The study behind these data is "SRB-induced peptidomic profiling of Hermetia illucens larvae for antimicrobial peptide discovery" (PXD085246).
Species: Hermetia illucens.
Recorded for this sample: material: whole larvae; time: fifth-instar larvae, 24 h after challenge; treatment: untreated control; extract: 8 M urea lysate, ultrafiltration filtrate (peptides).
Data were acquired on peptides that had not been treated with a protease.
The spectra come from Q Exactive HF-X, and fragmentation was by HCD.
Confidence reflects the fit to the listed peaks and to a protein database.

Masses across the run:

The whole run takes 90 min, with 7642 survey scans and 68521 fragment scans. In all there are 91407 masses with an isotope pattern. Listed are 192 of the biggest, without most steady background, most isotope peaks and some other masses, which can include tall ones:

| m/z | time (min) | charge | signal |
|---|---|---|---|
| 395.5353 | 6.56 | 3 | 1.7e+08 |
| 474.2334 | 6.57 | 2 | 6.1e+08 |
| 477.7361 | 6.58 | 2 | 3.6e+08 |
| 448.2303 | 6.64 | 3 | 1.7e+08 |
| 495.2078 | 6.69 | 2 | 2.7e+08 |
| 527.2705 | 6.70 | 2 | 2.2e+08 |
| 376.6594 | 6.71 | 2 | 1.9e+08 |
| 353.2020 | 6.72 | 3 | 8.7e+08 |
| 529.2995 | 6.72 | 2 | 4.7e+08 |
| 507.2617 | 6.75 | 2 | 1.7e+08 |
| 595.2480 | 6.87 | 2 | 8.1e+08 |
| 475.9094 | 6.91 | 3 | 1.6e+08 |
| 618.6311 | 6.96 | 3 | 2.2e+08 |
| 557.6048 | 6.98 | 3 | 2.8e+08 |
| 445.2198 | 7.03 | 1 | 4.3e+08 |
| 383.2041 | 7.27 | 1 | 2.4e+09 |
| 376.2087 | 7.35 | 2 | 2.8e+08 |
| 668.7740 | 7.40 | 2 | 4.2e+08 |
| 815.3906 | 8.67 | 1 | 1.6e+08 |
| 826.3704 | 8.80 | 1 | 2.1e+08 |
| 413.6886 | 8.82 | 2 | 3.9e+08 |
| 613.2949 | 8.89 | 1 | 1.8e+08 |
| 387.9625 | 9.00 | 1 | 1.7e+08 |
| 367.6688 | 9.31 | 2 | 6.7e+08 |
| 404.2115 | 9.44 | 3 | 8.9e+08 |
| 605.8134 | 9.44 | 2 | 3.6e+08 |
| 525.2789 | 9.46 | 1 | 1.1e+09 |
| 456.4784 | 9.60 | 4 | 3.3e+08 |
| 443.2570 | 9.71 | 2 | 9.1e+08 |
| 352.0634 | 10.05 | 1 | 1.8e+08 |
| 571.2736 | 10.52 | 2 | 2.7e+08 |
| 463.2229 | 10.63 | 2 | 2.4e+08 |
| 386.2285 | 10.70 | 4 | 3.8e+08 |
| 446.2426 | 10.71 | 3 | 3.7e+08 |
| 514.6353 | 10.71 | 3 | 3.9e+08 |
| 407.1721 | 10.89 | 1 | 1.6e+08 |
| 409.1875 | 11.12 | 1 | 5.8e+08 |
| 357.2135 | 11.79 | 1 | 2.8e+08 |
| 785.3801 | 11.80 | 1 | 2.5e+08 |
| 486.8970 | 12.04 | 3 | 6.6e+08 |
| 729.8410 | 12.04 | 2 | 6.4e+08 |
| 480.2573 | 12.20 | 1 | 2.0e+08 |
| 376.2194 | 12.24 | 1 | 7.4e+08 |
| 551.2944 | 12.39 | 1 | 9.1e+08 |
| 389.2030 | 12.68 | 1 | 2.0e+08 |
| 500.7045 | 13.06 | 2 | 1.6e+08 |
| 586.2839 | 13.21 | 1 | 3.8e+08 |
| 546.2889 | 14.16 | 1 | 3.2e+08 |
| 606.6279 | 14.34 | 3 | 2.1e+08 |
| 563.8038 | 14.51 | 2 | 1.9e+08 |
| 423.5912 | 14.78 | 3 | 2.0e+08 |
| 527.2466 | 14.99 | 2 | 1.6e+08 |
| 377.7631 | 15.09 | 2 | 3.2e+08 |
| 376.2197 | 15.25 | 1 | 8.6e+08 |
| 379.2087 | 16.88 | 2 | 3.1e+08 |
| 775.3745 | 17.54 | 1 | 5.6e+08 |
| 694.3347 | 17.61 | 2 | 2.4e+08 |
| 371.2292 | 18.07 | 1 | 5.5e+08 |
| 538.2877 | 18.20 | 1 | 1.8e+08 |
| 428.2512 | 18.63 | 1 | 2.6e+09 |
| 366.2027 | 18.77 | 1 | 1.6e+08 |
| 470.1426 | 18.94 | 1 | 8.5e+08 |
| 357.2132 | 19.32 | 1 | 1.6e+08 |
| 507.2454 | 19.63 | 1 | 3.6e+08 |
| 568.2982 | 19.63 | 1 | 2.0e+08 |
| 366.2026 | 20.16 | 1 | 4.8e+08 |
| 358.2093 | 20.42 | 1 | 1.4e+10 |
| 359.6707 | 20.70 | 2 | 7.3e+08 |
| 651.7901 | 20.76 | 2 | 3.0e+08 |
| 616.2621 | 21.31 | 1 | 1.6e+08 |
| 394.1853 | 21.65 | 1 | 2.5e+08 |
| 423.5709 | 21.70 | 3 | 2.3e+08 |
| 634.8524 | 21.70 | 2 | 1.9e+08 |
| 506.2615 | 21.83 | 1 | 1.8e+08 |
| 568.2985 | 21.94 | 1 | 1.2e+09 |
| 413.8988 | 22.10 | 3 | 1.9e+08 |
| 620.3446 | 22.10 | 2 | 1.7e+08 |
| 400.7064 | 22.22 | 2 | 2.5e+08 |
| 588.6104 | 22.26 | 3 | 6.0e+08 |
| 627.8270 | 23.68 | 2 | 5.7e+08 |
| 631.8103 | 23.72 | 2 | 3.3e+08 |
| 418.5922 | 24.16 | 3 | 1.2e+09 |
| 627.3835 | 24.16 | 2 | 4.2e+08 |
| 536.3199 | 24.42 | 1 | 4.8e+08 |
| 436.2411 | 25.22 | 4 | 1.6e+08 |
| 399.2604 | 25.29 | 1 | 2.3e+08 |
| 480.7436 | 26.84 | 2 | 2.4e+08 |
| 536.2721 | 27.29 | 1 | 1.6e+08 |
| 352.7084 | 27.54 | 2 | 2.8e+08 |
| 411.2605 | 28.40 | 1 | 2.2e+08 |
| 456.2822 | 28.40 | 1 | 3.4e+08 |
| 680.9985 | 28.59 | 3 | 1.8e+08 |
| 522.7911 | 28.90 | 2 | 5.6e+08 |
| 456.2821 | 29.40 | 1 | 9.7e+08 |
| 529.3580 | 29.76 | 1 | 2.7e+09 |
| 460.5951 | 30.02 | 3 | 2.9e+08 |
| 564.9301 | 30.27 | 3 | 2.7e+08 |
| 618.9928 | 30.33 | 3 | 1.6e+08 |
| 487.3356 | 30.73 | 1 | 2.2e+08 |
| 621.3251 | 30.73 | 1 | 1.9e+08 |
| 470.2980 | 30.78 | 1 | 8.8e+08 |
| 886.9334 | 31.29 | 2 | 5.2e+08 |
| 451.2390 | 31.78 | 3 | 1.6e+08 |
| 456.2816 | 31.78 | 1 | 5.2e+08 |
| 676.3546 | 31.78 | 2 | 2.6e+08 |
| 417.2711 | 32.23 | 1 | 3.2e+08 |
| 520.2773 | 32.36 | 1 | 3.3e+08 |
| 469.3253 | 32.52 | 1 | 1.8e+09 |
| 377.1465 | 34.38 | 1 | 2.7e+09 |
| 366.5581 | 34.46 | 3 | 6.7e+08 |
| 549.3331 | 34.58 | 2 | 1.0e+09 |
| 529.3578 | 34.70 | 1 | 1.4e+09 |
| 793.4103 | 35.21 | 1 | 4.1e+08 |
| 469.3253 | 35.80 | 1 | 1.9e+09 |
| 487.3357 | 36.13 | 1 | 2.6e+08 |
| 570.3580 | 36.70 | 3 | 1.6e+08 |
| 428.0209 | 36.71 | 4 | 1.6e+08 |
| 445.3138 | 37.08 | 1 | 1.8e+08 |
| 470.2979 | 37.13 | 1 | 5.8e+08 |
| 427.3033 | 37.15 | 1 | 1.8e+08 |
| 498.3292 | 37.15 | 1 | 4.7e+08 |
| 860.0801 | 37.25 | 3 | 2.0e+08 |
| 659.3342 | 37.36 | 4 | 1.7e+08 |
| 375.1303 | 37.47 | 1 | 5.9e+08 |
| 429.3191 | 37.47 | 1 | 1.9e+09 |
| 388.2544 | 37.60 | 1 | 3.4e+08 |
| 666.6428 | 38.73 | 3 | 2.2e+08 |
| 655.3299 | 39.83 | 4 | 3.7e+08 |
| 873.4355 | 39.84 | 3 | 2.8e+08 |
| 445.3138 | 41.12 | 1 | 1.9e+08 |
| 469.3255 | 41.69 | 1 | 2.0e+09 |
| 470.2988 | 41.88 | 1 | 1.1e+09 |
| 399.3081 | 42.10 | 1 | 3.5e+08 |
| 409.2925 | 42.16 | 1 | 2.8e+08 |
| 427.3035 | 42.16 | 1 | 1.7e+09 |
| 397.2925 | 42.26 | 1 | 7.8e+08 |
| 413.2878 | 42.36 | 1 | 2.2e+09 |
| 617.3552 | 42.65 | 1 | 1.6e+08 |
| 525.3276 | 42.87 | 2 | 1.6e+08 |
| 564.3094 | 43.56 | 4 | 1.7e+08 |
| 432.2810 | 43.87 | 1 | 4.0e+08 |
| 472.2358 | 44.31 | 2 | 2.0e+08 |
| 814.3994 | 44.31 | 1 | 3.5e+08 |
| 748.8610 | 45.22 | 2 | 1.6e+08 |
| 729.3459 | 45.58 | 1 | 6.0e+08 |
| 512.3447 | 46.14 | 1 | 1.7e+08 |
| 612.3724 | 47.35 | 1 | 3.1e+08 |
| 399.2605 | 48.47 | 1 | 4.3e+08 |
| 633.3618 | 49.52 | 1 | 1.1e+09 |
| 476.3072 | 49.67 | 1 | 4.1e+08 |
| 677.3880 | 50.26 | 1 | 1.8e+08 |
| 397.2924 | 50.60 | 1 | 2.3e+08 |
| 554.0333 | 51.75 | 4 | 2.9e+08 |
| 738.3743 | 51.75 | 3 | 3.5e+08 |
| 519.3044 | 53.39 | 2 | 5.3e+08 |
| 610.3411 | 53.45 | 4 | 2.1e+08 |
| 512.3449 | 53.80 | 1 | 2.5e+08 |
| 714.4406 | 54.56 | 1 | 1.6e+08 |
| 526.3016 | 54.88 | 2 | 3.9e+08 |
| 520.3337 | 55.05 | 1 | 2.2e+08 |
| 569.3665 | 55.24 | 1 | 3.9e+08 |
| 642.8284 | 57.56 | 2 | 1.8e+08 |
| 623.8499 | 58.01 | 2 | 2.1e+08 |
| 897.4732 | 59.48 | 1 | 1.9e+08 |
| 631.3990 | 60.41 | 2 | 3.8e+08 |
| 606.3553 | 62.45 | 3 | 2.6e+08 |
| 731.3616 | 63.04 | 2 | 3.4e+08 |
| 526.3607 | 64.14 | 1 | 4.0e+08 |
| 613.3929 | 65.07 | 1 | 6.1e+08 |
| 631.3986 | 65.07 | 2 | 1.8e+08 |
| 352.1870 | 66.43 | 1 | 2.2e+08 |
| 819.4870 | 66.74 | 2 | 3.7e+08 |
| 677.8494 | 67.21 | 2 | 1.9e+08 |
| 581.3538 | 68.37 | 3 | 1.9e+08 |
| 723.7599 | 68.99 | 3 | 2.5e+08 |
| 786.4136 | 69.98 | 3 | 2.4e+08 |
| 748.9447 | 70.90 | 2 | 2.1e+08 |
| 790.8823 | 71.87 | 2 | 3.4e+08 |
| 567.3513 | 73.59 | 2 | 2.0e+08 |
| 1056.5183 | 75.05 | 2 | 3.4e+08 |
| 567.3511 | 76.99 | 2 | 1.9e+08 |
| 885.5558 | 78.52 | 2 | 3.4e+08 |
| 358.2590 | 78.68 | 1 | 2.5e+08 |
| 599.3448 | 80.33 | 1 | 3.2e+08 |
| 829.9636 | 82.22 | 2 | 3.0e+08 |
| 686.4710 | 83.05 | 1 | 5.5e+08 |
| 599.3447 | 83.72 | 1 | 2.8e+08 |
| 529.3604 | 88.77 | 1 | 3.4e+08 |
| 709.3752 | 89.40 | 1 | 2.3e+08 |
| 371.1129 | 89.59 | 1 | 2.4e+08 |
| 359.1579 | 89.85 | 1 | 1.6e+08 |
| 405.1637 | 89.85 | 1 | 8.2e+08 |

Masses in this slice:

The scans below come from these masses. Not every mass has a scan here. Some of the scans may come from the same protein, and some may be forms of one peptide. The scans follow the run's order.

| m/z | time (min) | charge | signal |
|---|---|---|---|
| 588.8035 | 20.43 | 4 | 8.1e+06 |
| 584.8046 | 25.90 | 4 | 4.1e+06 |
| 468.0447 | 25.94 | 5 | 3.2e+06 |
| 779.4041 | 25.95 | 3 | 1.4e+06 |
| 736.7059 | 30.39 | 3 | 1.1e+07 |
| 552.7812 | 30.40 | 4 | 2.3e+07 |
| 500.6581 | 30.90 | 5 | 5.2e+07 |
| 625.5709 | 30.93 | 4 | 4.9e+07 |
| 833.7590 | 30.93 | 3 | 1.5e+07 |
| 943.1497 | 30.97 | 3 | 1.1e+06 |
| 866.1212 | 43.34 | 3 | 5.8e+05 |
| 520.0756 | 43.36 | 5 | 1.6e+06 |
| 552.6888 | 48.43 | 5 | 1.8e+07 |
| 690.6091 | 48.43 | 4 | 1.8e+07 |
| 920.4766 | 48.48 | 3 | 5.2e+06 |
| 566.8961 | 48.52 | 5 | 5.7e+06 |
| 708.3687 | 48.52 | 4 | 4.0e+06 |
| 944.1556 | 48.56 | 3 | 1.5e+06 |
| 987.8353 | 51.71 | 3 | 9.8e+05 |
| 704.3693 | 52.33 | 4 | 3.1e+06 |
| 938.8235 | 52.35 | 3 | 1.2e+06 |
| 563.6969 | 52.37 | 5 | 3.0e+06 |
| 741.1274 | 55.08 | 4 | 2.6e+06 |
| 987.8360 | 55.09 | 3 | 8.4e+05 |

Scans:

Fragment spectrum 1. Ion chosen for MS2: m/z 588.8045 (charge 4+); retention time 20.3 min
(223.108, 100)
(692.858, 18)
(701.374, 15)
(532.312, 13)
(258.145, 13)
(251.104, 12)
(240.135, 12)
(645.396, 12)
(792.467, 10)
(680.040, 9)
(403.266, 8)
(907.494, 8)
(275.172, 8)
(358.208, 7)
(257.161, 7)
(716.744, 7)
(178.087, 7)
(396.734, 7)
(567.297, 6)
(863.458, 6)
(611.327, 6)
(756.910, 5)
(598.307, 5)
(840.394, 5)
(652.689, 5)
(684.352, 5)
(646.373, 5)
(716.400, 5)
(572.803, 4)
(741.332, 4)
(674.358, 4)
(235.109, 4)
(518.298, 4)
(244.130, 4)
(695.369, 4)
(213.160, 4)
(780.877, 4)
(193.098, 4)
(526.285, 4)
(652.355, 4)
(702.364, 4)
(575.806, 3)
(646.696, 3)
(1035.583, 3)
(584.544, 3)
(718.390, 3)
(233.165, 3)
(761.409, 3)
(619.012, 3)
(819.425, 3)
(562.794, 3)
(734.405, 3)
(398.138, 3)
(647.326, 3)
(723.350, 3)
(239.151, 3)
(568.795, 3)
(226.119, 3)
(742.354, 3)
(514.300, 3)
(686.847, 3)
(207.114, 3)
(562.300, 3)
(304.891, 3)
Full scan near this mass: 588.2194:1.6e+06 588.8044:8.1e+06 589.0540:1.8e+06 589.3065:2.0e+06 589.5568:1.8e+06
Sequences that fit:
1) SYM(ox)TKNVKYADKDFLEKQK (99%)
Ions assigned:
- 223.11: a2+
- 692.86: y11++
- 701.37: y17+++
- 532.31: y4+
- 258.15: y2-NH3+
- 251.10: b2+
- 645.40: y5+
- 792.47: y6+
- 403.27: y3+
- 907.49: y7+
- 275.17: y2+
- 257.16: y2-H2O+
- 396.73: y6++
- 567.30: y9-NH3++
- 863.46: y14++
- 611.33: y10++
- 756.91: y12++
- 840.39: b7+
- 652.69: y16+++ isotope
- 684.35: y11-NH3++
- 572.80: precursor-CH4SO++++
- 741.33: b6+
- 235.11: internal YA
- 518.30: y8++
- 244.13: internal DK
- 780.88: b13++
- 652.36: y16+++
- 575.81: y9++
- 1035.58: y8+
- 584.54: precursor-NH3++++
- 398.14: b3+
- 723.35: b12++
- 514.30: y4-H2O+
- 207.11: internal YA-CO

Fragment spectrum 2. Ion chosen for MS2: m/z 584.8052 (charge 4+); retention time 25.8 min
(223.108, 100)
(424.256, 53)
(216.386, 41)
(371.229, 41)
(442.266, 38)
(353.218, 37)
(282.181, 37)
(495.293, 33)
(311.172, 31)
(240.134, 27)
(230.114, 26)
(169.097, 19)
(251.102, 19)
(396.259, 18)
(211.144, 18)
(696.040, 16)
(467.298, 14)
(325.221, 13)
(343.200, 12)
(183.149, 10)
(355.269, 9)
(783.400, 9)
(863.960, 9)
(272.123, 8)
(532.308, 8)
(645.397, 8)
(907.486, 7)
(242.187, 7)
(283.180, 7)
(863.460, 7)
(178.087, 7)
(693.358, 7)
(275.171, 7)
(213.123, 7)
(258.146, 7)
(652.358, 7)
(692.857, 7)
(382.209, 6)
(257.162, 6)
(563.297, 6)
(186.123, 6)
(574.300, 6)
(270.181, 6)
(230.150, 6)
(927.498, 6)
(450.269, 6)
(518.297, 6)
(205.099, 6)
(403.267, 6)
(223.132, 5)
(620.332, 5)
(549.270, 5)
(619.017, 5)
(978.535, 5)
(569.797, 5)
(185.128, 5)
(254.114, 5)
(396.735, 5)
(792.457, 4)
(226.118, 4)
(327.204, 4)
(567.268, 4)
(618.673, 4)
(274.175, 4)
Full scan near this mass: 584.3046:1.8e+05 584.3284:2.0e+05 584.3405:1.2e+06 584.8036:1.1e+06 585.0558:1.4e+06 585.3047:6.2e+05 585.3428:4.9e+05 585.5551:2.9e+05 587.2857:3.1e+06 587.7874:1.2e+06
Compared with scan 1, this peptide measures about 16.00 Da lighter. Shared peaks include scan 1's y5+, y6+, y6++, y7+, y8++, y11++, y14++ and y16+++. Moved by the same mass, divided by the ion's charge: scan 1's y17+++ to 696.04.
Sequences that fit:
1) SYMTKNVKYADKDFLEKQK (99%)
Ions assigned:
- 223.11: a2+
- 371.23: internal LEK
- 353.22: internal LEK-H2O
- 251.10: b2+
- 696.04: y17+++
- 863.96: y14++ isotope
- 532.31: y4+
- 645.40: y5+
- 907.49: y7+
- 863.46: y14++
- 693.36: y11++ isotope
- 275.17: y2+
- 258.15: y2-NH3+
- 652.36: y16+++
- 692.86: y11++
- 257.16: y2-H2O+
- 927.50: y15++
- 518.30: y8++
- 403.27: y3+
- 549.27: b9-H2O++
- 396.74: y6++
- 792.46: y6+
- 618.67: y15+++

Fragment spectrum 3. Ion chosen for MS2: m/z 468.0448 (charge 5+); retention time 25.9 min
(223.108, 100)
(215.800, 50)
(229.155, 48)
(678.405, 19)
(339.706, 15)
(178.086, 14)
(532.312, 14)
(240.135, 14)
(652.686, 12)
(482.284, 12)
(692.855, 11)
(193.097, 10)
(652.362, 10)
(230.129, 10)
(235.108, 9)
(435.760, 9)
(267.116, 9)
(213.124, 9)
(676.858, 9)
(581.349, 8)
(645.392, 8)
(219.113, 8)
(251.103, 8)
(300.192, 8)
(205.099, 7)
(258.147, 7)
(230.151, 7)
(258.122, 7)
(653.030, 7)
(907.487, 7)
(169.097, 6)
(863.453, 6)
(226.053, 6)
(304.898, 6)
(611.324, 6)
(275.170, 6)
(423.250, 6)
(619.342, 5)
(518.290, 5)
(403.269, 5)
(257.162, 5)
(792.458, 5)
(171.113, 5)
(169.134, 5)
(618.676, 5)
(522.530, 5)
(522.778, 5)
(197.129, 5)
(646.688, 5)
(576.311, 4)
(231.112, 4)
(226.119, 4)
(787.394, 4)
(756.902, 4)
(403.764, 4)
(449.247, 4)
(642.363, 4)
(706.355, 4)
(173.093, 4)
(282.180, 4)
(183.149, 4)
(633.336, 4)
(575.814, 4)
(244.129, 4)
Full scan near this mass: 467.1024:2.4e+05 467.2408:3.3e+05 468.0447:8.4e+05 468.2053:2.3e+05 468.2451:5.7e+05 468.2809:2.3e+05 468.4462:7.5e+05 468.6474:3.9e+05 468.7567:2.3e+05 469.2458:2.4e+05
Same neutral mass as scan 2, at another charge and at about the same time. Shared peaks include that scan's y5+, y6+, y7+, y8++, y11++, y14++, y15+++ and y16+++.
Sequences that fit:
1) SYMTKNVKYADKDFLEKQK (99%)
Ions assigned:
- 223.11: a2+
- 215.80: y5+++
- 532.31: y4+
- 692.86: y11++
- 652.36: y16+++
- 235.11: internal YA
- 645.39: y5+
- 251.10: b2+
- 258.15: y2-NH3+
- 230.15: internal TK
- 907.49: y7+
- 863.45: y14++
- 611.32: y10++
- 275.17: y2+
- 518.29: y8++
- 403.27: y3+
- 257.16: y2-H2O+
- 792.46: y6+
- 618.68: y15+++
- 576.31: y9++ isotope
- 756.90: y12++
- 706.36: b12-H2O++
- 575.81: y9++
- 244.13: internal DK

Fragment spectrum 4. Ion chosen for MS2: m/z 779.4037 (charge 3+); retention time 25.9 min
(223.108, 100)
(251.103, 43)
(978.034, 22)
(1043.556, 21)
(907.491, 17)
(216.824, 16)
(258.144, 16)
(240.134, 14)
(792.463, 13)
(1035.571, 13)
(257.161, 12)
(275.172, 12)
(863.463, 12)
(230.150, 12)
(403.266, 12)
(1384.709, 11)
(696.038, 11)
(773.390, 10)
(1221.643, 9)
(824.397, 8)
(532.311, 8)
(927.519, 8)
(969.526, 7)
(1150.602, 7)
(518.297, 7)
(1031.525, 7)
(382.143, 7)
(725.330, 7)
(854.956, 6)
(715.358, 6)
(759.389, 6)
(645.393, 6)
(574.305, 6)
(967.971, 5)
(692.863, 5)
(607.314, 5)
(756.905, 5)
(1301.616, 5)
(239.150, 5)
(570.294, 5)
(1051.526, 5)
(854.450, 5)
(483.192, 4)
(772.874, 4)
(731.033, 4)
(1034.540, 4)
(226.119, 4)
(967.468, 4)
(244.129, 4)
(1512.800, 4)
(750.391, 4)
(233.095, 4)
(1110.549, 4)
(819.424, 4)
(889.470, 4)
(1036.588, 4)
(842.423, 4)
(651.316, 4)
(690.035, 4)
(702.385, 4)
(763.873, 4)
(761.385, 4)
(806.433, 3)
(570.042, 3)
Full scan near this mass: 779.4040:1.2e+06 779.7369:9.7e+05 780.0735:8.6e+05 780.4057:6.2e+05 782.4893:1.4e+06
The same neutral mass as scan 3, at another charge and at about the same time. The peaks in common include that scan's y4+, y5+, y6+, y7+, y8++, y11++, y12++ and y14++.
Sequences that fit:
1) SYMTKNVKYADKDFLEKQK (99%)
Ions assigned:
- 223.11: a2+
- 251.10: b2+
- 978.03: y16++
- 1043.56: y17++
- 907.49: y7+
- 258.14: y2-NH3+
- 792.46: y6+
- 1035.57: y8+
- 257.16: y2-H2O+
- 275.17: y2+
- 863.46: y14++
- 230.15: internal TK
- 403.27: y3+
- 1384.71: y11+
- 696.04: y17+++
- 773.39: precursor-H2O+++
- 1221.64: y10+
- 824.40: b7+
- 532.31: y4+
- 927.52: y15++
- 969.53: y16-NH3++
- 1150.60: y9+
- 518.30: y8++
- 1031.53: b17++
- 382.14: b3+
- 725.33: b6+
- 854.96: y14-NH3++
- 715.36: b12++
- 645.39: y5+
- 967.97: b16++ isotope
- 692.86: y11++
- 756.91: y12++
- 1301.62: b11+
- 854.45: y14-H2O++
- 483.19: b4+
- 772.87: b13++
- 1034.54: y17-H2O++
- 967.47: b16++
- 244.13: internal DK
- 1512.80: y12+
- 750.39: y18+++
- 233.10: b2-H2O+
- 889.47: y7-H2O+
- 651.32: b11++
- 763.87: b13-H2O++
- 806.43: y13++

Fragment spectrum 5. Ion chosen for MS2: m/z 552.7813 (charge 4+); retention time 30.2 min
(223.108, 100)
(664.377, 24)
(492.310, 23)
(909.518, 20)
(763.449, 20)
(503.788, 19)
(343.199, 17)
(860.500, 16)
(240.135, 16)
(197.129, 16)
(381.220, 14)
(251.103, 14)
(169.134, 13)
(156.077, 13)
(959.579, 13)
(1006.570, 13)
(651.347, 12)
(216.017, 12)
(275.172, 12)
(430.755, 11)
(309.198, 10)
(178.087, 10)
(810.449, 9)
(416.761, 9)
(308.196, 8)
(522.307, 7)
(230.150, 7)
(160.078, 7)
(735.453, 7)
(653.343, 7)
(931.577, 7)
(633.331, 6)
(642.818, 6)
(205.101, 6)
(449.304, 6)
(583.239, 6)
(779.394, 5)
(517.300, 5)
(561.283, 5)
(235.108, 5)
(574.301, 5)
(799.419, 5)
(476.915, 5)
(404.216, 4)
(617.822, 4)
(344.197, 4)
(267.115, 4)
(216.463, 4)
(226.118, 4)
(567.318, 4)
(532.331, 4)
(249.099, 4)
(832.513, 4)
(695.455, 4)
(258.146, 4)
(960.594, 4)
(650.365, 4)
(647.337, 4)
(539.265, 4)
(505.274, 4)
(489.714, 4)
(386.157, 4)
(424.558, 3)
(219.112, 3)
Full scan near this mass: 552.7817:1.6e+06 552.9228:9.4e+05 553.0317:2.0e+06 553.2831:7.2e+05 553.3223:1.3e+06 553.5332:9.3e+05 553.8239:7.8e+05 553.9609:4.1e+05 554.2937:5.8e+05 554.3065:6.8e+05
Compared with scan 3, the neutral mass is about 128.09 Da lighter. Recurring here: that scan's b2+. Shifted by that mass: that scan's y3+ to 275.17 (y2+ here), y4+ to 404.22 (y3+ here), y5+ to 517.30 (y4+ here), y6+ to 664.38 (y5+ here), y7+ to 779.39 (y6+ here).
Sequences that fit:
1) SYMTKNVKYADKDFLEKQ (90%)
Ions assigned:
- 223.11: a2+
- 664.38: y5+
- 251.10: b2+
- 275.17: y2+
- 653.34: y16+++
- 779.39: y6+
- 517.30: y4+
- 799.42: y13++
- 404.22: y3+
- 344.20: internal TKN
- 258.15: y2-NH3+
- 647.34: y5-NH3+

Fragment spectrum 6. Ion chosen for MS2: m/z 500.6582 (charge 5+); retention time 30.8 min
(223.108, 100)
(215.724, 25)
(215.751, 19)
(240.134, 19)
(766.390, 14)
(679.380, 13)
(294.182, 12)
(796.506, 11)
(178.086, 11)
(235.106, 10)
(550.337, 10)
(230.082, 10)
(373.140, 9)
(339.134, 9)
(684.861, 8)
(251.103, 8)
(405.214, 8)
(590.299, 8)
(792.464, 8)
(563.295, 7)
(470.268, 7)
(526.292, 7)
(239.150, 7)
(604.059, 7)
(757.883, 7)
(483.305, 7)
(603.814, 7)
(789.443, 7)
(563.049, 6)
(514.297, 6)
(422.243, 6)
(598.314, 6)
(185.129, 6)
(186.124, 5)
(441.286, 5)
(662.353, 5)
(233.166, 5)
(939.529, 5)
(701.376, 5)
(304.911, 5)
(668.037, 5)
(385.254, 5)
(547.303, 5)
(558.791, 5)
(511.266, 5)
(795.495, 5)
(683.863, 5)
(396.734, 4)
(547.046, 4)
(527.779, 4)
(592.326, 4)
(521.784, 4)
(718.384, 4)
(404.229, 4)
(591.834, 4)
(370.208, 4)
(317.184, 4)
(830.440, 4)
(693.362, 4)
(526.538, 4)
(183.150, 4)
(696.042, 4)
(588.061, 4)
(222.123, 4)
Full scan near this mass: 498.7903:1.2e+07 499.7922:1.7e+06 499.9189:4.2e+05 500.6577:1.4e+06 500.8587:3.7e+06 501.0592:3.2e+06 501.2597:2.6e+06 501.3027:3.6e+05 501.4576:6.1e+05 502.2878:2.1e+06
Against scan 1, this peptide measures about 147.07 Da heavier. Shared peaks include scan 1's b2+. Shifted by that mass: scan 1's y2+ to 422.24 (y3+ here), y3+ to 550.34 (y4+ here), y4+ to 679.38 (y5+ here), y5+ to 792.46 (y6+ here), y6+ to 939.53 (y7+ here).
Sequences that fit:
1) SYM(ox)TKNVKYADKDFLEKQKF (99%)
Ions assigned:
- 223.11: a2+
- 766.39: y12++
- 679.38: y5+
- 294.18: y2+
- 235.11: internal YA
- 550.34: y4+
- 684.86: y11++
- 251.10: b2+
- 405.21: y3-NH3+
- 792.46: y6+
- 470.27: y7++
- 757.88: y12-NH3++
- 514.30: internal EKQK
- 422.24: y3+
- 662.35: y5-NH3+
- 939.53: y7+
- 701.38: y17+++
- 385.25: internal KQK
- 511.27: y12+++
- 396.73: y6++
- 527.78: y8++
- 404.23: y3-H2O+
- 591.83: y9++
- 830.44: y13++

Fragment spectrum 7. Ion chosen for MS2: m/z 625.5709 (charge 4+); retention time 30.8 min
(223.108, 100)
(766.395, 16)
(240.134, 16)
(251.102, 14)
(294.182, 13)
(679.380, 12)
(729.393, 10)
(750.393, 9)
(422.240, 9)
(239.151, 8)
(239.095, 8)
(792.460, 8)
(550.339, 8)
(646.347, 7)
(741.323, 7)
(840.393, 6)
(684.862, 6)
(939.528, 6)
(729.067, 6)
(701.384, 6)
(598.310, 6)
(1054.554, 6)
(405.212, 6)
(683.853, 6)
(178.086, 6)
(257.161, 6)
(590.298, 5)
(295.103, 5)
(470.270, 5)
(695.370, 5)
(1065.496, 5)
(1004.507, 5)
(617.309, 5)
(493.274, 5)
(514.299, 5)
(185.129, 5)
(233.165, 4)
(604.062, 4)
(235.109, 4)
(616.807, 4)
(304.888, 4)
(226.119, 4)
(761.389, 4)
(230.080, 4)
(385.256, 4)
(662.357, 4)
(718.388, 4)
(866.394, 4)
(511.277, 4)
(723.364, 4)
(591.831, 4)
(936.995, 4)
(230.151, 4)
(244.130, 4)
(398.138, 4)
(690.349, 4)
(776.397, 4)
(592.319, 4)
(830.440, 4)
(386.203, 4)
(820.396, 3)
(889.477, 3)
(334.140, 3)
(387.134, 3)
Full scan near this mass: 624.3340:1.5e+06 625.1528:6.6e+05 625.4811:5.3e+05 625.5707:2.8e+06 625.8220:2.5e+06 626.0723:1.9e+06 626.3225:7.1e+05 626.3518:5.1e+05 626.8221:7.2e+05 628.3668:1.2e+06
The same neutral mass as scan 6, at another charge and at about the same time. Recurring here: that scan's y6+, y7+, y7++, y9++, y11++, y12++, y13++ and y17+++.
Sequences that fit:
1) SYM(ox)TKNVKYADKDFLEKQKF (99%)
Ions assigned:
- 223.11: a2+
- 766.40: y12++
- 251.10: b2+
- 294.18: y2+
- 679.38: y5+
- 750.39: y18+++
- 422.24: y3+
- 792.46: y6+
- 550.34: y4+
- 741.32: b6+
- 840.39: b7+
- 684.86: y11++
- 939.53: y7+
- 701.38: y17+++
- 1054.55: y8+
- 405.21: y3-NH3+
- 257.16: internal KQ
- 470.27: y7++
- 514.30: internal EKQK
- 235.11: internal YA
- 385.26: internal KQK
- 662.36: y5-NH3+
- 723.36: b12++
- 591.83: y9++
- 937.00: y15++
- 230.15: internal TK
- 244.13: internal DK
- 398.14: b3+
- 776.40: b7-CH4SO+
- 830.44: y13++
- 386.20: internal EKQ
- 334.14: b3-CH4SO+

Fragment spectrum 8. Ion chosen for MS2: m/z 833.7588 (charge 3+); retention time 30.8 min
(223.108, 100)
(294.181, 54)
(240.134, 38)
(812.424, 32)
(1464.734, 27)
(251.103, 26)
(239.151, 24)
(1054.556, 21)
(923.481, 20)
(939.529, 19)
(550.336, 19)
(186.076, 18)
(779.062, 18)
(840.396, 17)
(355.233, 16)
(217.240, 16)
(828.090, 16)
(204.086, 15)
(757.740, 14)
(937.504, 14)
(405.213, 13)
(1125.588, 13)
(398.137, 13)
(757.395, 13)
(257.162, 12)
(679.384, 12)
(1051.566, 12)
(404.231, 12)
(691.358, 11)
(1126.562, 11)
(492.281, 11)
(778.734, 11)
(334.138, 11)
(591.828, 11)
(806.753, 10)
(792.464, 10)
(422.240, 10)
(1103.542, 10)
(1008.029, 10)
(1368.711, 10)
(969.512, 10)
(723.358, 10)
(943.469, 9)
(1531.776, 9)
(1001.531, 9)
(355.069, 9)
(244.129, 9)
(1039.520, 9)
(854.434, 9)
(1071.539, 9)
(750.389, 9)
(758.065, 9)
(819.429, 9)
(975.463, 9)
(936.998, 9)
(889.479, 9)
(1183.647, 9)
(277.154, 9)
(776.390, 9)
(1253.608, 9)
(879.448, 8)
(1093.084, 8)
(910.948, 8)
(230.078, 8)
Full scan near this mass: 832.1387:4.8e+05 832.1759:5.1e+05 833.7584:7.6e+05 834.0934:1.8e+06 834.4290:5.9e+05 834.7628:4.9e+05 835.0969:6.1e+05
Same neutral mass as scan 6, in a different charge state and at about the same time. Shared peaks include that scan's b2+, y2+, y3+, y4+, y5+, y6+, y7+ and y9++.
Sequences that fit:
1) SYM(ox)TKNVKYADKDFLEKQKF (99%)
Ions assigned:
- 223.11: a2+
- 294.18: y2+
- 812.42: precursor-CH4SO+++
- 251.10: b2+
- 1054.56: y8+
- 939.53: y7+
- 550.34: y4+
- 840.40: b7+
- 828.09: precursor-NH3+++
- 937.50: y15++ isotope
- 405.21: y3-NH3+
- 398.14: b3+
- 757.40: y12-H2O++
- 257.16: internal KQ
- 679.38: y5+
- 1051.57: y17++
- 404.23: y3-H2O+
- 334.14: b3-CH4SO+
- 591.83: y9++
- 792.46: y6+
- 422.24: y3+
- 1103.54: b18++
- 1368.71: y11+
- 723.36: b12++
- 1531.78: y12+
- 244.13: internal DK
- 1039.52: b17++
- 750.39: y18+++
- 975.46: b16++
- 937.00: y15++
- 277.15: y2-NH3+
- 776.39: b7-CH4SO+
- 1253.61: b11-CH4SO+
- 910.95: b15++

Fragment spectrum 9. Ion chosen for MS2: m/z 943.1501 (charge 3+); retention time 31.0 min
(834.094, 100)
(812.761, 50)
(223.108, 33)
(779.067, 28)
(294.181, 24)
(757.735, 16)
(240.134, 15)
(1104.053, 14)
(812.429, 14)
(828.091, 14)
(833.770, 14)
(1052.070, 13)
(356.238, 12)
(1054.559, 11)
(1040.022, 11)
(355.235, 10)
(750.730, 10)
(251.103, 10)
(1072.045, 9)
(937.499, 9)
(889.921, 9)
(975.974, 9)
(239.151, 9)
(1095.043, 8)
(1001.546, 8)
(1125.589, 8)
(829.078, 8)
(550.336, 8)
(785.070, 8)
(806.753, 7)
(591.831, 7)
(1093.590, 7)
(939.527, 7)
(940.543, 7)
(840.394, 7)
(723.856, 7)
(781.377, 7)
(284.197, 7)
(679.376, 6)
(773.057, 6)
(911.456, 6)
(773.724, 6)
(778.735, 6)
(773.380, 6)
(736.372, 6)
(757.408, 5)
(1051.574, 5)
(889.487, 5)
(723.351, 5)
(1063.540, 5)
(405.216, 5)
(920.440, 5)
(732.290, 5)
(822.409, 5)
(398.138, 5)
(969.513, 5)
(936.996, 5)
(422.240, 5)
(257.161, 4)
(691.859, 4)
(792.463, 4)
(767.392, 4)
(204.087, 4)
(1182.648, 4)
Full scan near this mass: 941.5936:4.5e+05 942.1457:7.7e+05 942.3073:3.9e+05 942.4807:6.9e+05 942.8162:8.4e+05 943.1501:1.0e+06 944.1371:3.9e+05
Compared with scan 6, the neutral mass is about 328.17 Da heavier. The peaks in common include scan 6's y2+, y3+, y4+, y5+, y6+, y7+ and y9++.
Sequences that fit:
1) LASGSYM(ox)TKNVKYADKDFLEKQKF (90%)
Ions assigned:
- 294.18: y2+
- 1054.56: y8+
- 937.50: y15++ isotope
- 550.34: y4+
- 591.83: y9++
- 939.53: y7+
- 679.38: y5+
- 1051.57: y17++
- 405.22: y3-NH3+
- 937.00: y15++
- 422.24: y3+
- 792.46: y6+
- 1182.65: y9+

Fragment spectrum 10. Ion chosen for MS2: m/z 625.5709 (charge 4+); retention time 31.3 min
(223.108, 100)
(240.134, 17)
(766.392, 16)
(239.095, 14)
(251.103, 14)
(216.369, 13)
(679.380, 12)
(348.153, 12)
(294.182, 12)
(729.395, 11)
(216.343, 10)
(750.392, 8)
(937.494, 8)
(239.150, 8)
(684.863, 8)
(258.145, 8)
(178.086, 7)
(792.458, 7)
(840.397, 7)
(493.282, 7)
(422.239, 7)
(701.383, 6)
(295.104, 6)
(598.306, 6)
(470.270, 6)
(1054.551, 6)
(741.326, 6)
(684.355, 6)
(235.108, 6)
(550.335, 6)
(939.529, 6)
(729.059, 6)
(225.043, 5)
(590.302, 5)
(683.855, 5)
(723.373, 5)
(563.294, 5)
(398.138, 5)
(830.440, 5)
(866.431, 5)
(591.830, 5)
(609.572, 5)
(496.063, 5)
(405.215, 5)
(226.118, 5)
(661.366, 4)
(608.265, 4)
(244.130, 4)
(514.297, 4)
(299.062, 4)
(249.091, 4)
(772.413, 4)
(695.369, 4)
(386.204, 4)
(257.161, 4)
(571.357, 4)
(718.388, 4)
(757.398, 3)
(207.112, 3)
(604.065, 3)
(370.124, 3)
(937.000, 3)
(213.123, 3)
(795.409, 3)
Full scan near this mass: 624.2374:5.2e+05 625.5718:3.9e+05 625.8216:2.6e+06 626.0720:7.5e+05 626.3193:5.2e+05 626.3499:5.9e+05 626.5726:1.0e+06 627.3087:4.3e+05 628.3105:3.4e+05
Same precursor as scan 7. Shared peaks include scan 7's y8+, y9++, y11++, y12++, y13++, y15++, y17+++ and y18+++.
Sequences that fit:
1) SYM(ox)TKNVKYADKDFLEKQKF (99%)
Ions assigned:
- 223.11: a2+
- 240.13: internal EK-H2O
- 766.39: y12++
- 251.10: b2+
- 679.38: y5+
- 294.18: y2+
- 750.39: y18+++
- 684.86: y11++
- 258.15: internal EK
- 792.46: y6+
- 840.40: b7+
- 422.24: y3+
- 701.38: y17+++
- 470.27: y7++
- 1054.55: y8+
- 741.33: b6+
- 235.11: internal YA
- 550.34: y4+
- 939.53: y7+
- 398.14: b3+
- 830.44: y13++
- 591.83: y9++
- 609.57: precursor-CH4SO++++
- 405.22: y3-NH3+
- 661.37: y5-H2O+
- 244.13: internal DK
- 514.30: internal EKQK
- 249.09: internal M(ox)T
- 386.20: internal EKQ
- 257.16: internal KQ
- 207.11: internal YA-CO
- 937.00: y15++

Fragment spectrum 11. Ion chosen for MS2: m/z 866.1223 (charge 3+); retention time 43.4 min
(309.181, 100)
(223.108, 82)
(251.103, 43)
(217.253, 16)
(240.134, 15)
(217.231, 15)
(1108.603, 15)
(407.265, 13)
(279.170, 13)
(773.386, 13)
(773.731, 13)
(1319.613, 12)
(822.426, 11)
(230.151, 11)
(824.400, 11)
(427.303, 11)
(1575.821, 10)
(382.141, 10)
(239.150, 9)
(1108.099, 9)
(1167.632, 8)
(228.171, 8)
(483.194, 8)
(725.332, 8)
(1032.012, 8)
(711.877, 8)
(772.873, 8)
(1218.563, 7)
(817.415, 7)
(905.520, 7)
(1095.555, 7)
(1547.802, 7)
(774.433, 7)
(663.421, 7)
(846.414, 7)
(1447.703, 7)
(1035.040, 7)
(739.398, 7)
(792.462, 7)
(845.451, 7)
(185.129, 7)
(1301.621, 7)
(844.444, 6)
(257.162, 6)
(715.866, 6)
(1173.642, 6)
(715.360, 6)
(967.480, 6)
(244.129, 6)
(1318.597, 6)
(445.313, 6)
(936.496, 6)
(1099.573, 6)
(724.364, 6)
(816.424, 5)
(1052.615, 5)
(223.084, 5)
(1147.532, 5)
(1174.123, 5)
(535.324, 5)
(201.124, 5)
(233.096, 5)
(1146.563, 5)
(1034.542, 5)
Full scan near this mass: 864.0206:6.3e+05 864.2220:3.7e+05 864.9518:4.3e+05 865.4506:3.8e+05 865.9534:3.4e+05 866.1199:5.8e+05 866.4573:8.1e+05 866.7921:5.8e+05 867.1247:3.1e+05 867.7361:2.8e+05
Relative to scan 2, the neutral mass is about 260.15 Da heavier. Shared peaks include that scan's b2+. Moved by the same mass: that scan's y2+ to 535.32 (y4+ here), y3+ to 663.42 (y5+ here), y4+ to 792.46 (y6+ here), y6+ to 1052.62 (y8+ here), y7+ to 1167.63 (y9+ here).
Sequences that fit:
1) SYMTKNVKYADKDFLEKQKFI (99%)
Ions assigned:
- 223.11: a2+
- 251.10: b2+
- 1108.60: y18++ isotope
- 407.27: y3+
- 279.17: y2+
- 824.40: b7+
- 382.14: b3+
- 1108.10: y18++
- 1167.63: y9+
- 483.19: b4+
- 725.33: b6+
- 772.87: b13++
- 1095.56: b18++
- 663.42: y5+
- 846.41: b14++
- 792.46: y6+
- 1301.62: b11+
- 715.87: b12++ isotope
- 1173.64: y19++
- 715.36: b12++
- 967.48: b16++
- 1052.62: y8+
- 535.32: y4+
- 233.10: b2-H2O+

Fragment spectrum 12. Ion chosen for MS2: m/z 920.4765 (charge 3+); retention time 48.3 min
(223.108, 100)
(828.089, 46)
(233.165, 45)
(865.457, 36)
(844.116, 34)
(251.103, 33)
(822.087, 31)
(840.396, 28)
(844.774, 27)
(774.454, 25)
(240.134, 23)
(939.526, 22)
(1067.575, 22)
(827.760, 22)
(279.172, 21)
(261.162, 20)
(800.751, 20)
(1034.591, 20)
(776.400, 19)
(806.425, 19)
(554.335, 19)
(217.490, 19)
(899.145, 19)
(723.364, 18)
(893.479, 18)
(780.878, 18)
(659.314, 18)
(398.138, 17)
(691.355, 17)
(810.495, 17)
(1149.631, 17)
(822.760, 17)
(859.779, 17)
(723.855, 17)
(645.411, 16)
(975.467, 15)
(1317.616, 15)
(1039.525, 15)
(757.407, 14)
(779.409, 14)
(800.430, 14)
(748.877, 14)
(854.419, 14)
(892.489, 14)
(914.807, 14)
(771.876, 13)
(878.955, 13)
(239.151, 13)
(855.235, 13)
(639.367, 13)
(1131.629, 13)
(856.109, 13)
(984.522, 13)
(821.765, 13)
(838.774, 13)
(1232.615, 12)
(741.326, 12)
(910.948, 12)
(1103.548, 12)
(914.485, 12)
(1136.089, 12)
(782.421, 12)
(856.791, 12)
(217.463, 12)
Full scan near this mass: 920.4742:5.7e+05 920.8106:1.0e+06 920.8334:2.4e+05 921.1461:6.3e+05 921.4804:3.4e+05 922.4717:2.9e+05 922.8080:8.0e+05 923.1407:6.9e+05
Against scan 6, the neutral mass is about 260.15 Da heavier. The peaks in common include that scan's b2+. Moved by the same mass: scan 6's y2+ to 554.34 (y4+ here), y4+ to 810.50 (y6+ here), y5+ to 939.53 (y7+ here).
Sequences that fit:
1) SYM(ox)TKNVKYADKDFLEKQKFIF (99%)
Ions assigned:
- 223.11: a2+
- 251.10: b2+
- 840.40: b7+
- 939.53: y7+
- 279.17: y2+
- 261.16: y2-H2O+
- 1034.59: y8-H2O+
- 776.40: b7-CH4SO+
- 806.43: y13-NH3++
- 554.34: y4+
- 899.15: precursor-CH4SO+++
- 723.36: b12++
- 780.88: b13++
- 659.31: b11++
- 398.14: b3+
- 810.50: y6+
- 975.47: b16++
- 1317.62: b11+
- 1039.53: b17++
- 779.41: y12++
- 854.42: b14++
- 914.81: precursor-NH3+++
- 771.88: b13-H2O++
- 1232.62: b20-NH3++
- 741.33: b6+
- 910.95: b15++
- 1103.55: b18++
- 914.49: precursor-H2O+++

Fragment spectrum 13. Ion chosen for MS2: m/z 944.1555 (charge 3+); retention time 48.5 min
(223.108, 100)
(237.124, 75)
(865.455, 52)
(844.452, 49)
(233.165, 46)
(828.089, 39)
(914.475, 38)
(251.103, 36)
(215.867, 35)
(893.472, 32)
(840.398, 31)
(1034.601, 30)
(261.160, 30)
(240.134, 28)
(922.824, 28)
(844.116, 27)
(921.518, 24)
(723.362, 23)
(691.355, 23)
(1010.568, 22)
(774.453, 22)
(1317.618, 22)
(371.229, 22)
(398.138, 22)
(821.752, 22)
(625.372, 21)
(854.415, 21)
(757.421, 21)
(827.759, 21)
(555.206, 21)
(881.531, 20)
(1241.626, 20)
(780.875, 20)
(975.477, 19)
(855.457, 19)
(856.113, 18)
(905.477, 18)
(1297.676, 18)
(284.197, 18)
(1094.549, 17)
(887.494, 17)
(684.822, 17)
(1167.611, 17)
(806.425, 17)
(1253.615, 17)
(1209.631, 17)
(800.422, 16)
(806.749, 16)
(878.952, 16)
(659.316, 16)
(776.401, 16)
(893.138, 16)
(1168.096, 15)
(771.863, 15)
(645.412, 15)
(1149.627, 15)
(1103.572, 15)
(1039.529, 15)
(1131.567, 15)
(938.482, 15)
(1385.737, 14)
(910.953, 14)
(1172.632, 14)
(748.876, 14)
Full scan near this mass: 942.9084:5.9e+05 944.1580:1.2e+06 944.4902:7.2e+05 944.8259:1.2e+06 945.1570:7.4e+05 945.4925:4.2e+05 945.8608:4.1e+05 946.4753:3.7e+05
Against scan 12, the neutral mass is about 71.04 Da heavier. Shared peaks include scan 12's b11+, b11++, b12++, b13++, b14++, b15++, b16++ and b17++. Shifted by that mass: that scan's y4+ to 625.37 (y5+ here), y6+ to 881.53 (y7+ here), y7+ to 1010.57 (y8+ here).
Sequences that fit:
1) SYM(ox)TKNVKYADKDFLEKQKFIFA (99%)
Ions assigned:
- 223.11: a2+
- 237.12: y2+
- 233.17: internal FL-CO
- 251.10: b2+
- 840.40: b7+
- 261.16: internal FL
- 922.82: precursor-CH4SO+++
- 723.36: b12++
- 1010.57: y8+
- 1317.62: b11+
- 371.23: internal LEK
- 398.14: b3+
- 625.37: y5+
- 854.42: b14++
- 757.42: y12++
- 881.53: y7+
- 780.88: b13++
- 975.48: b16++
- 1297.68: b21++
- 1094.55: b18-H2O++
- 1167.61: b19++
- 806.43: y13-NH3++
- 1253.62: b11-CH4SO+
- 659.32: b11++
- 776.40: b7-CH4SO+
- 771.86: b13-H2O++
- 1039.53: b17++
- 1131.57: b9+
- 938.48: precursor-NH3+++
- 1385.74: y11+
- 910.95: b15++

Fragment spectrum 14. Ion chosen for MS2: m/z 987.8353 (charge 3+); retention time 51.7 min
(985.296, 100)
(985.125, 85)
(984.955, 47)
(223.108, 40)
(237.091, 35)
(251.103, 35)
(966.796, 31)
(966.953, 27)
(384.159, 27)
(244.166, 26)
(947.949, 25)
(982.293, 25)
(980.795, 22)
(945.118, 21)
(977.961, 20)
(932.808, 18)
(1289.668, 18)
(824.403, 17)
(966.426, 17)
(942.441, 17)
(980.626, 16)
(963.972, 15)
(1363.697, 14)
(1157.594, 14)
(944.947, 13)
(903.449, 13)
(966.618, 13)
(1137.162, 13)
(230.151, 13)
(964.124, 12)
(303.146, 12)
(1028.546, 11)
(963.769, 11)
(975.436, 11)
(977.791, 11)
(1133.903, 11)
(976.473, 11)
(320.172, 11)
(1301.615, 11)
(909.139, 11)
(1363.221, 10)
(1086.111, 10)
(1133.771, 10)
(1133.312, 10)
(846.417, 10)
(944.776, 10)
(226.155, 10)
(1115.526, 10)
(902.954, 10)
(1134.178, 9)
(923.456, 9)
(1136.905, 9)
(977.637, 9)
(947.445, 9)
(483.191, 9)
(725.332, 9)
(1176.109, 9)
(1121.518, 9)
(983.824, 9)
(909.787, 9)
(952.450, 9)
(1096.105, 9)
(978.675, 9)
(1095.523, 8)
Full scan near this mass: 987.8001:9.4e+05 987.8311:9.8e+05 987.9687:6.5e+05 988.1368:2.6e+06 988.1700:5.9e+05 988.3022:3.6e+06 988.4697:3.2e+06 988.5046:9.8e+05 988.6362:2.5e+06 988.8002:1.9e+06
Relative to scan 11, this peptide measures about 365.14 Da heavier. Shared peaks include scan 11's b2+, b4+, b6+, b7+, b11+ and b14++. Shifted by that mass: scan 11's y5+ to 1028.55 (y8+ here), y6+ to 1157.59 (y9+ here).
Sequences that fit:
1) SYMTKNVKYADKDFLEKQKFIFAM(ox) (90%)
Ions assigned:
- 223.11: a2+
- 237.09: y2+
- 251.10: b2+
- 384.16: y3+
- 1289.67: b21++
- 824.40: b7+
- 1157.59: y9+
- 903.45: b15++ isotope
- 1028.55: y8+
- 1301.62: b11+
- 1363.22: b22++
- 846.42: b14++
- 902.95: b15++
- 483.19: b4+
- 725.33: b6+
- 1176.11: y19++

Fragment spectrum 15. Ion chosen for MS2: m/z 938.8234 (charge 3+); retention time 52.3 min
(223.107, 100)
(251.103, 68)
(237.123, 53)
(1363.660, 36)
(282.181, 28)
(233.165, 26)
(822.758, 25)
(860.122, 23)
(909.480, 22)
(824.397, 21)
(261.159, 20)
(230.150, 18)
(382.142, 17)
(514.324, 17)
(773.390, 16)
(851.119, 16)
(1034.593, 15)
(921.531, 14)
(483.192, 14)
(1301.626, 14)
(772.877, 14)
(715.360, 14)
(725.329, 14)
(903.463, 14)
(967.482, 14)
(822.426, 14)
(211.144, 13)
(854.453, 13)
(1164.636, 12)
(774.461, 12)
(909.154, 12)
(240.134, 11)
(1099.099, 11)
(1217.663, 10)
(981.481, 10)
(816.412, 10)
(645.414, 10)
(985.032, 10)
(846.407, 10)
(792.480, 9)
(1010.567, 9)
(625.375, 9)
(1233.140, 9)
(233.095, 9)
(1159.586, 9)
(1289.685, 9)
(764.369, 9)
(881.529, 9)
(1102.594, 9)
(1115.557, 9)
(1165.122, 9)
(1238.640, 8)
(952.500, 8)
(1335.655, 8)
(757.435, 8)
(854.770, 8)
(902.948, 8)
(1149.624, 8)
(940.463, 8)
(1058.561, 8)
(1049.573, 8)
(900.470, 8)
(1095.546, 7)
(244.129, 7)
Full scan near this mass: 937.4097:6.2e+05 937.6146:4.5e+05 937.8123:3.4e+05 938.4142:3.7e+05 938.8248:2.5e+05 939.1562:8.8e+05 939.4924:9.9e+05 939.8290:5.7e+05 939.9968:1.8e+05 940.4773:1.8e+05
Compared with scan 13, the neutral mass is about 16.00 Da lighter. Recurring here: that scan's b2+, y2+, y5+, y7+, y8+ and y12++. Moved by the same mass, divided by the ion's charge: that scan's b3+ to 382.14, b7+ to 824.40, b9+ to 1115.56, b11+ to 1301.63, b12++ to 715.36.
Sequences that fit:
1) SYMTKNVKYADKDFLEKQKFIFA (99%)
Ions assigned:
- 223.11: a2+
- 251.10: b2+
- 237.12: y2+
- 233.17: internal FL-CO
- 824.40: b7+
- 261.16: internal FL
- 230.15: internal TK
- 382.14: b3+
- 483.19: b4+
- 1301.63: b11+
- 772.88: b13++
- 715.36: b12++
- 725.33: b6+
- 967.48: b16++
- 846.41: b14++
- 1010.57: y8+
- 625.38: y5+
- 1233.14: b20++
- 233.10: b2-H2O+
- 1159.59: b19++
- 1289.69: b21++
- 764.37: b13-NH3++
- 881.53: y7+
- 1102.59: y18++
- 1115.56: b9+
- 952.50: b8+
- 757.44: y12++
- 902.95: b15++
- 1095.55: b18++
- 244.13: internal DK

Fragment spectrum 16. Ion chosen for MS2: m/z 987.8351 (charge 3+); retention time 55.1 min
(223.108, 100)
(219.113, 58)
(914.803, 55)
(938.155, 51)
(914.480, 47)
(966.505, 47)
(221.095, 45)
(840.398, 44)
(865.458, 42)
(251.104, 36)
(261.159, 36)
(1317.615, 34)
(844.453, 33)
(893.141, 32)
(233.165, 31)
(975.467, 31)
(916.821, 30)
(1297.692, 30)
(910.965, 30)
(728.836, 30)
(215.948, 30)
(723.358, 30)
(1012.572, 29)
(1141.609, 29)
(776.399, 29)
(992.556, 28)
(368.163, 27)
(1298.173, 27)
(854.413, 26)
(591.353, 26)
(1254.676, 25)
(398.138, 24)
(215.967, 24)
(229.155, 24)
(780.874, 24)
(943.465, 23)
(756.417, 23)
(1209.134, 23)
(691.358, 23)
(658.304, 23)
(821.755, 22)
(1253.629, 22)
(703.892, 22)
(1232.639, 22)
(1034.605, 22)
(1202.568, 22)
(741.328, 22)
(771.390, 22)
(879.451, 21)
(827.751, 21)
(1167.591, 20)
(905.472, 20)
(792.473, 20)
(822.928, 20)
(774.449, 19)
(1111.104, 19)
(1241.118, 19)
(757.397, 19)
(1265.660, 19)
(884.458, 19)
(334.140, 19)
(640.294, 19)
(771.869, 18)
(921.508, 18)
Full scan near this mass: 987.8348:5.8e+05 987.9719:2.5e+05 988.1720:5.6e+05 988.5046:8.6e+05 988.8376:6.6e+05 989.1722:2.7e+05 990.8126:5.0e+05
Relative to scan 13, this peptide measures about 131.04 Da heavier. Shared peaks include scan 13's b11+, b12++, b13++, b14++, b15++, b16++, b19++ and b21++. Moved by the same mass, divided by the ion's charge: that scan's y2+ to 368.16 (y3+ here), y5+ to 756.42 (y6+ here), y7+ to 1012.57 (y8+ here), y8+ to 1141.61 (y9+ here), y12++ to 822.93 (y13++ here).
Sequences that fit:
1) SYM(ox)TKNVKYADKDFLEKQKFIFAM (99%)
Ions assigned:
- 223.11: a2+
- 219.11: internal FA
- 966.51: precursor-CH4SO+++
- 221.10: y2+
- 840.40: b7+
- 251.10: b2+
- 261.16: internal FL
- 1317.62: b11+
- 233.17: internal FL-CO
- 975.47: b16++
- 1297.69: b21++
- 910.97: b15++
- 723.36: b12++
- 1012.57: y8+
- 1141.61: y9+
- 776.40: b7-CH4SO+
- 368.16: y3+
- 854.41: b14++
- 1254.68: y10+
- 398.14: b3+
- 780.87: b13++
- 756.42: y6+
- 1202.57: b10+
- 741.33: b6+
- 1167.59: b19++
- 822.93: y13++
- 1111.10: y18++
- 1241.12: b20++
- 884.46: y7+
- 334.14: b3-CH4SO+
- 771.87: b13-H2O++

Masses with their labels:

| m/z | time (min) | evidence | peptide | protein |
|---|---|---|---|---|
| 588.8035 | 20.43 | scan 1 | SYM(ox)TKNVKYADKDFLEKQK | Uncharacterized protein (A0A7R8UQI8) |
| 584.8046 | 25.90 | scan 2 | SYMTKNVKYADKDFLEKQK | Uncharacterized protein (A0A7R8UQI8) |
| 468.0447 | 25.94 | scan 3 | SYMTKNVKYADKDFLEKQK | Uncharacterized protein (A0A7R8UQI8) |
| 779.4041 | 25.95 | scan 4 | SYMTKNVKYADKDFLEKQK | Uncharacterized protein (A0A7R8UQI8) |
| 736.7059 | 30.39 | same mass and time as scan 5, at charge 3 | SYMTKNVKYADKDFLEKQ | Uncharacterized protein (A0A7R8UQI8) |
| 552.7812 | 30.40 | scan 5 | SYMTKNVKYADKDFLEKQ | Uncharacterized protein (A0A7R8UQI8) |
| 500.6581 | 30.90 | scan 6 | SYM(ox)TKNVKYADKDFLEKQKF | Uncharacterized protein (A0A7R8UQI8) |
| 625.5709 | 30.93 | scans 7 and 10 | SYM(ox)TKNVKYADKDFLEKQKF | Uncharacterized protein (A0A7R8UQI8) |
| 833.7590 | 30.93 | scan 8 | SYM(ox)TKNVKYADKDFLEKQKF | Uncharacterized protein (A0A7R8UQI8) |
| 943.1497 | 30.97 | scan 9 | LASGSYM(ox)TKNVKYADKDFLEKQKF | Uncharacterized protein (A0A7R8UQI8) |
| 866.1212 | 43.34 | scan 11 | SYMTKNVKYADKDFLEKQKFI | Uncharacterized protein (A0A7R8UQI8) |
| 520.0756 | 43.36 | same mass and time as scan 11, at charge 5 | SYMTKNVKYADKDFLEKQKFI | Uncharacterized protein (A0A7R8UQI8) |
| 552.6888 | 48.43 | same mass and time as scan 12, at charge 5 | SYM(ox)TKNVKYADKDFLEKQKFIF | Uncharacterized protein (A0A7R8UQI8) |
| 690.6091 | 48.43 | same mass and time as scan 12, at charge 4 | SYM(ox)TKNVKYADKDFLEKQKFIF | Uncharacterized protein (A0A7R8UQI8) |
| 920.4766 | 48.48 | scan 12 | SYM(ox)TKNVKYADKDFLEKQKFIF | Uncharacterized protein (A0A7R8UQI8) |
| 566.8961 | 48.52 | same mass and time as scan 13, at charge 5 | SYM(ox)TKNVKYADKDFLEKQKFIFA | Uncharacterized protein (A0A7R8UQI8) |
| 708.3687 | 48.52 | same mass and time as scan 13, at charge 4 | SYM(ox)TKNVKYADKDFLEKQKFIFA | Uncharacterized protein (A0A7R8UQI8) |
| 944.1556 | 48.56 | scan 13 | SYM(ox)TKNVKYADKDFLEKQKFIFA | Uncharacterized protein (A0A7R8UQI8) |
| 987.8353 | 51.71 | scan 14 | SYMTKNVKYADKDFLEKQKFIFAM(ox) | Uncharacterized protein (A0A7R8UQI8) |
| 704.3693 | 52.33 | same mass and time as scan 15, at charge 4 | SYMTKNVKYADKDFLEKQKFIFA | Uncharacterized protein (A0A7R8UQI8) |
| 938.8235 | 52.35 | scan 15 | SYMTKNVKYADKDFLEKQKFIFA | Uncharacterized protein (A0A7R8UQI8) |
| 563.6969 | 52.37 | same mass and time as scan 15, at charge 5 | SYMTKNVKYADKDFLEKQKFIFA | Uncharacterized protein (A0A7R8UQI8) |
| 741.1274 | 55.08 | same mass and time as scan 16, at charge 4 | SYM(ox)TKNVKYADKDFLEKQKFIFAM | Uncharacterized protein (A0A7R8UQI8) |
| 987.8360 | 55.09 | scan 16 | SYM(ox)TKNVKYADKDFLEKQKFIFAM | Uncharacterized protein (A0A7R8UQI8) |

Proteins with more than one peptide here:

- Scans 1, 2, 3, 4, 5, 6, 7, 8, 9, 10, 11, 12, 13, 14, 15 and 16: 8 peptides of Uncharacterized protein (HERILL_LOCUS7955, A0A7R8UQI8). These scans cover residues 15-42 of its 711 residues.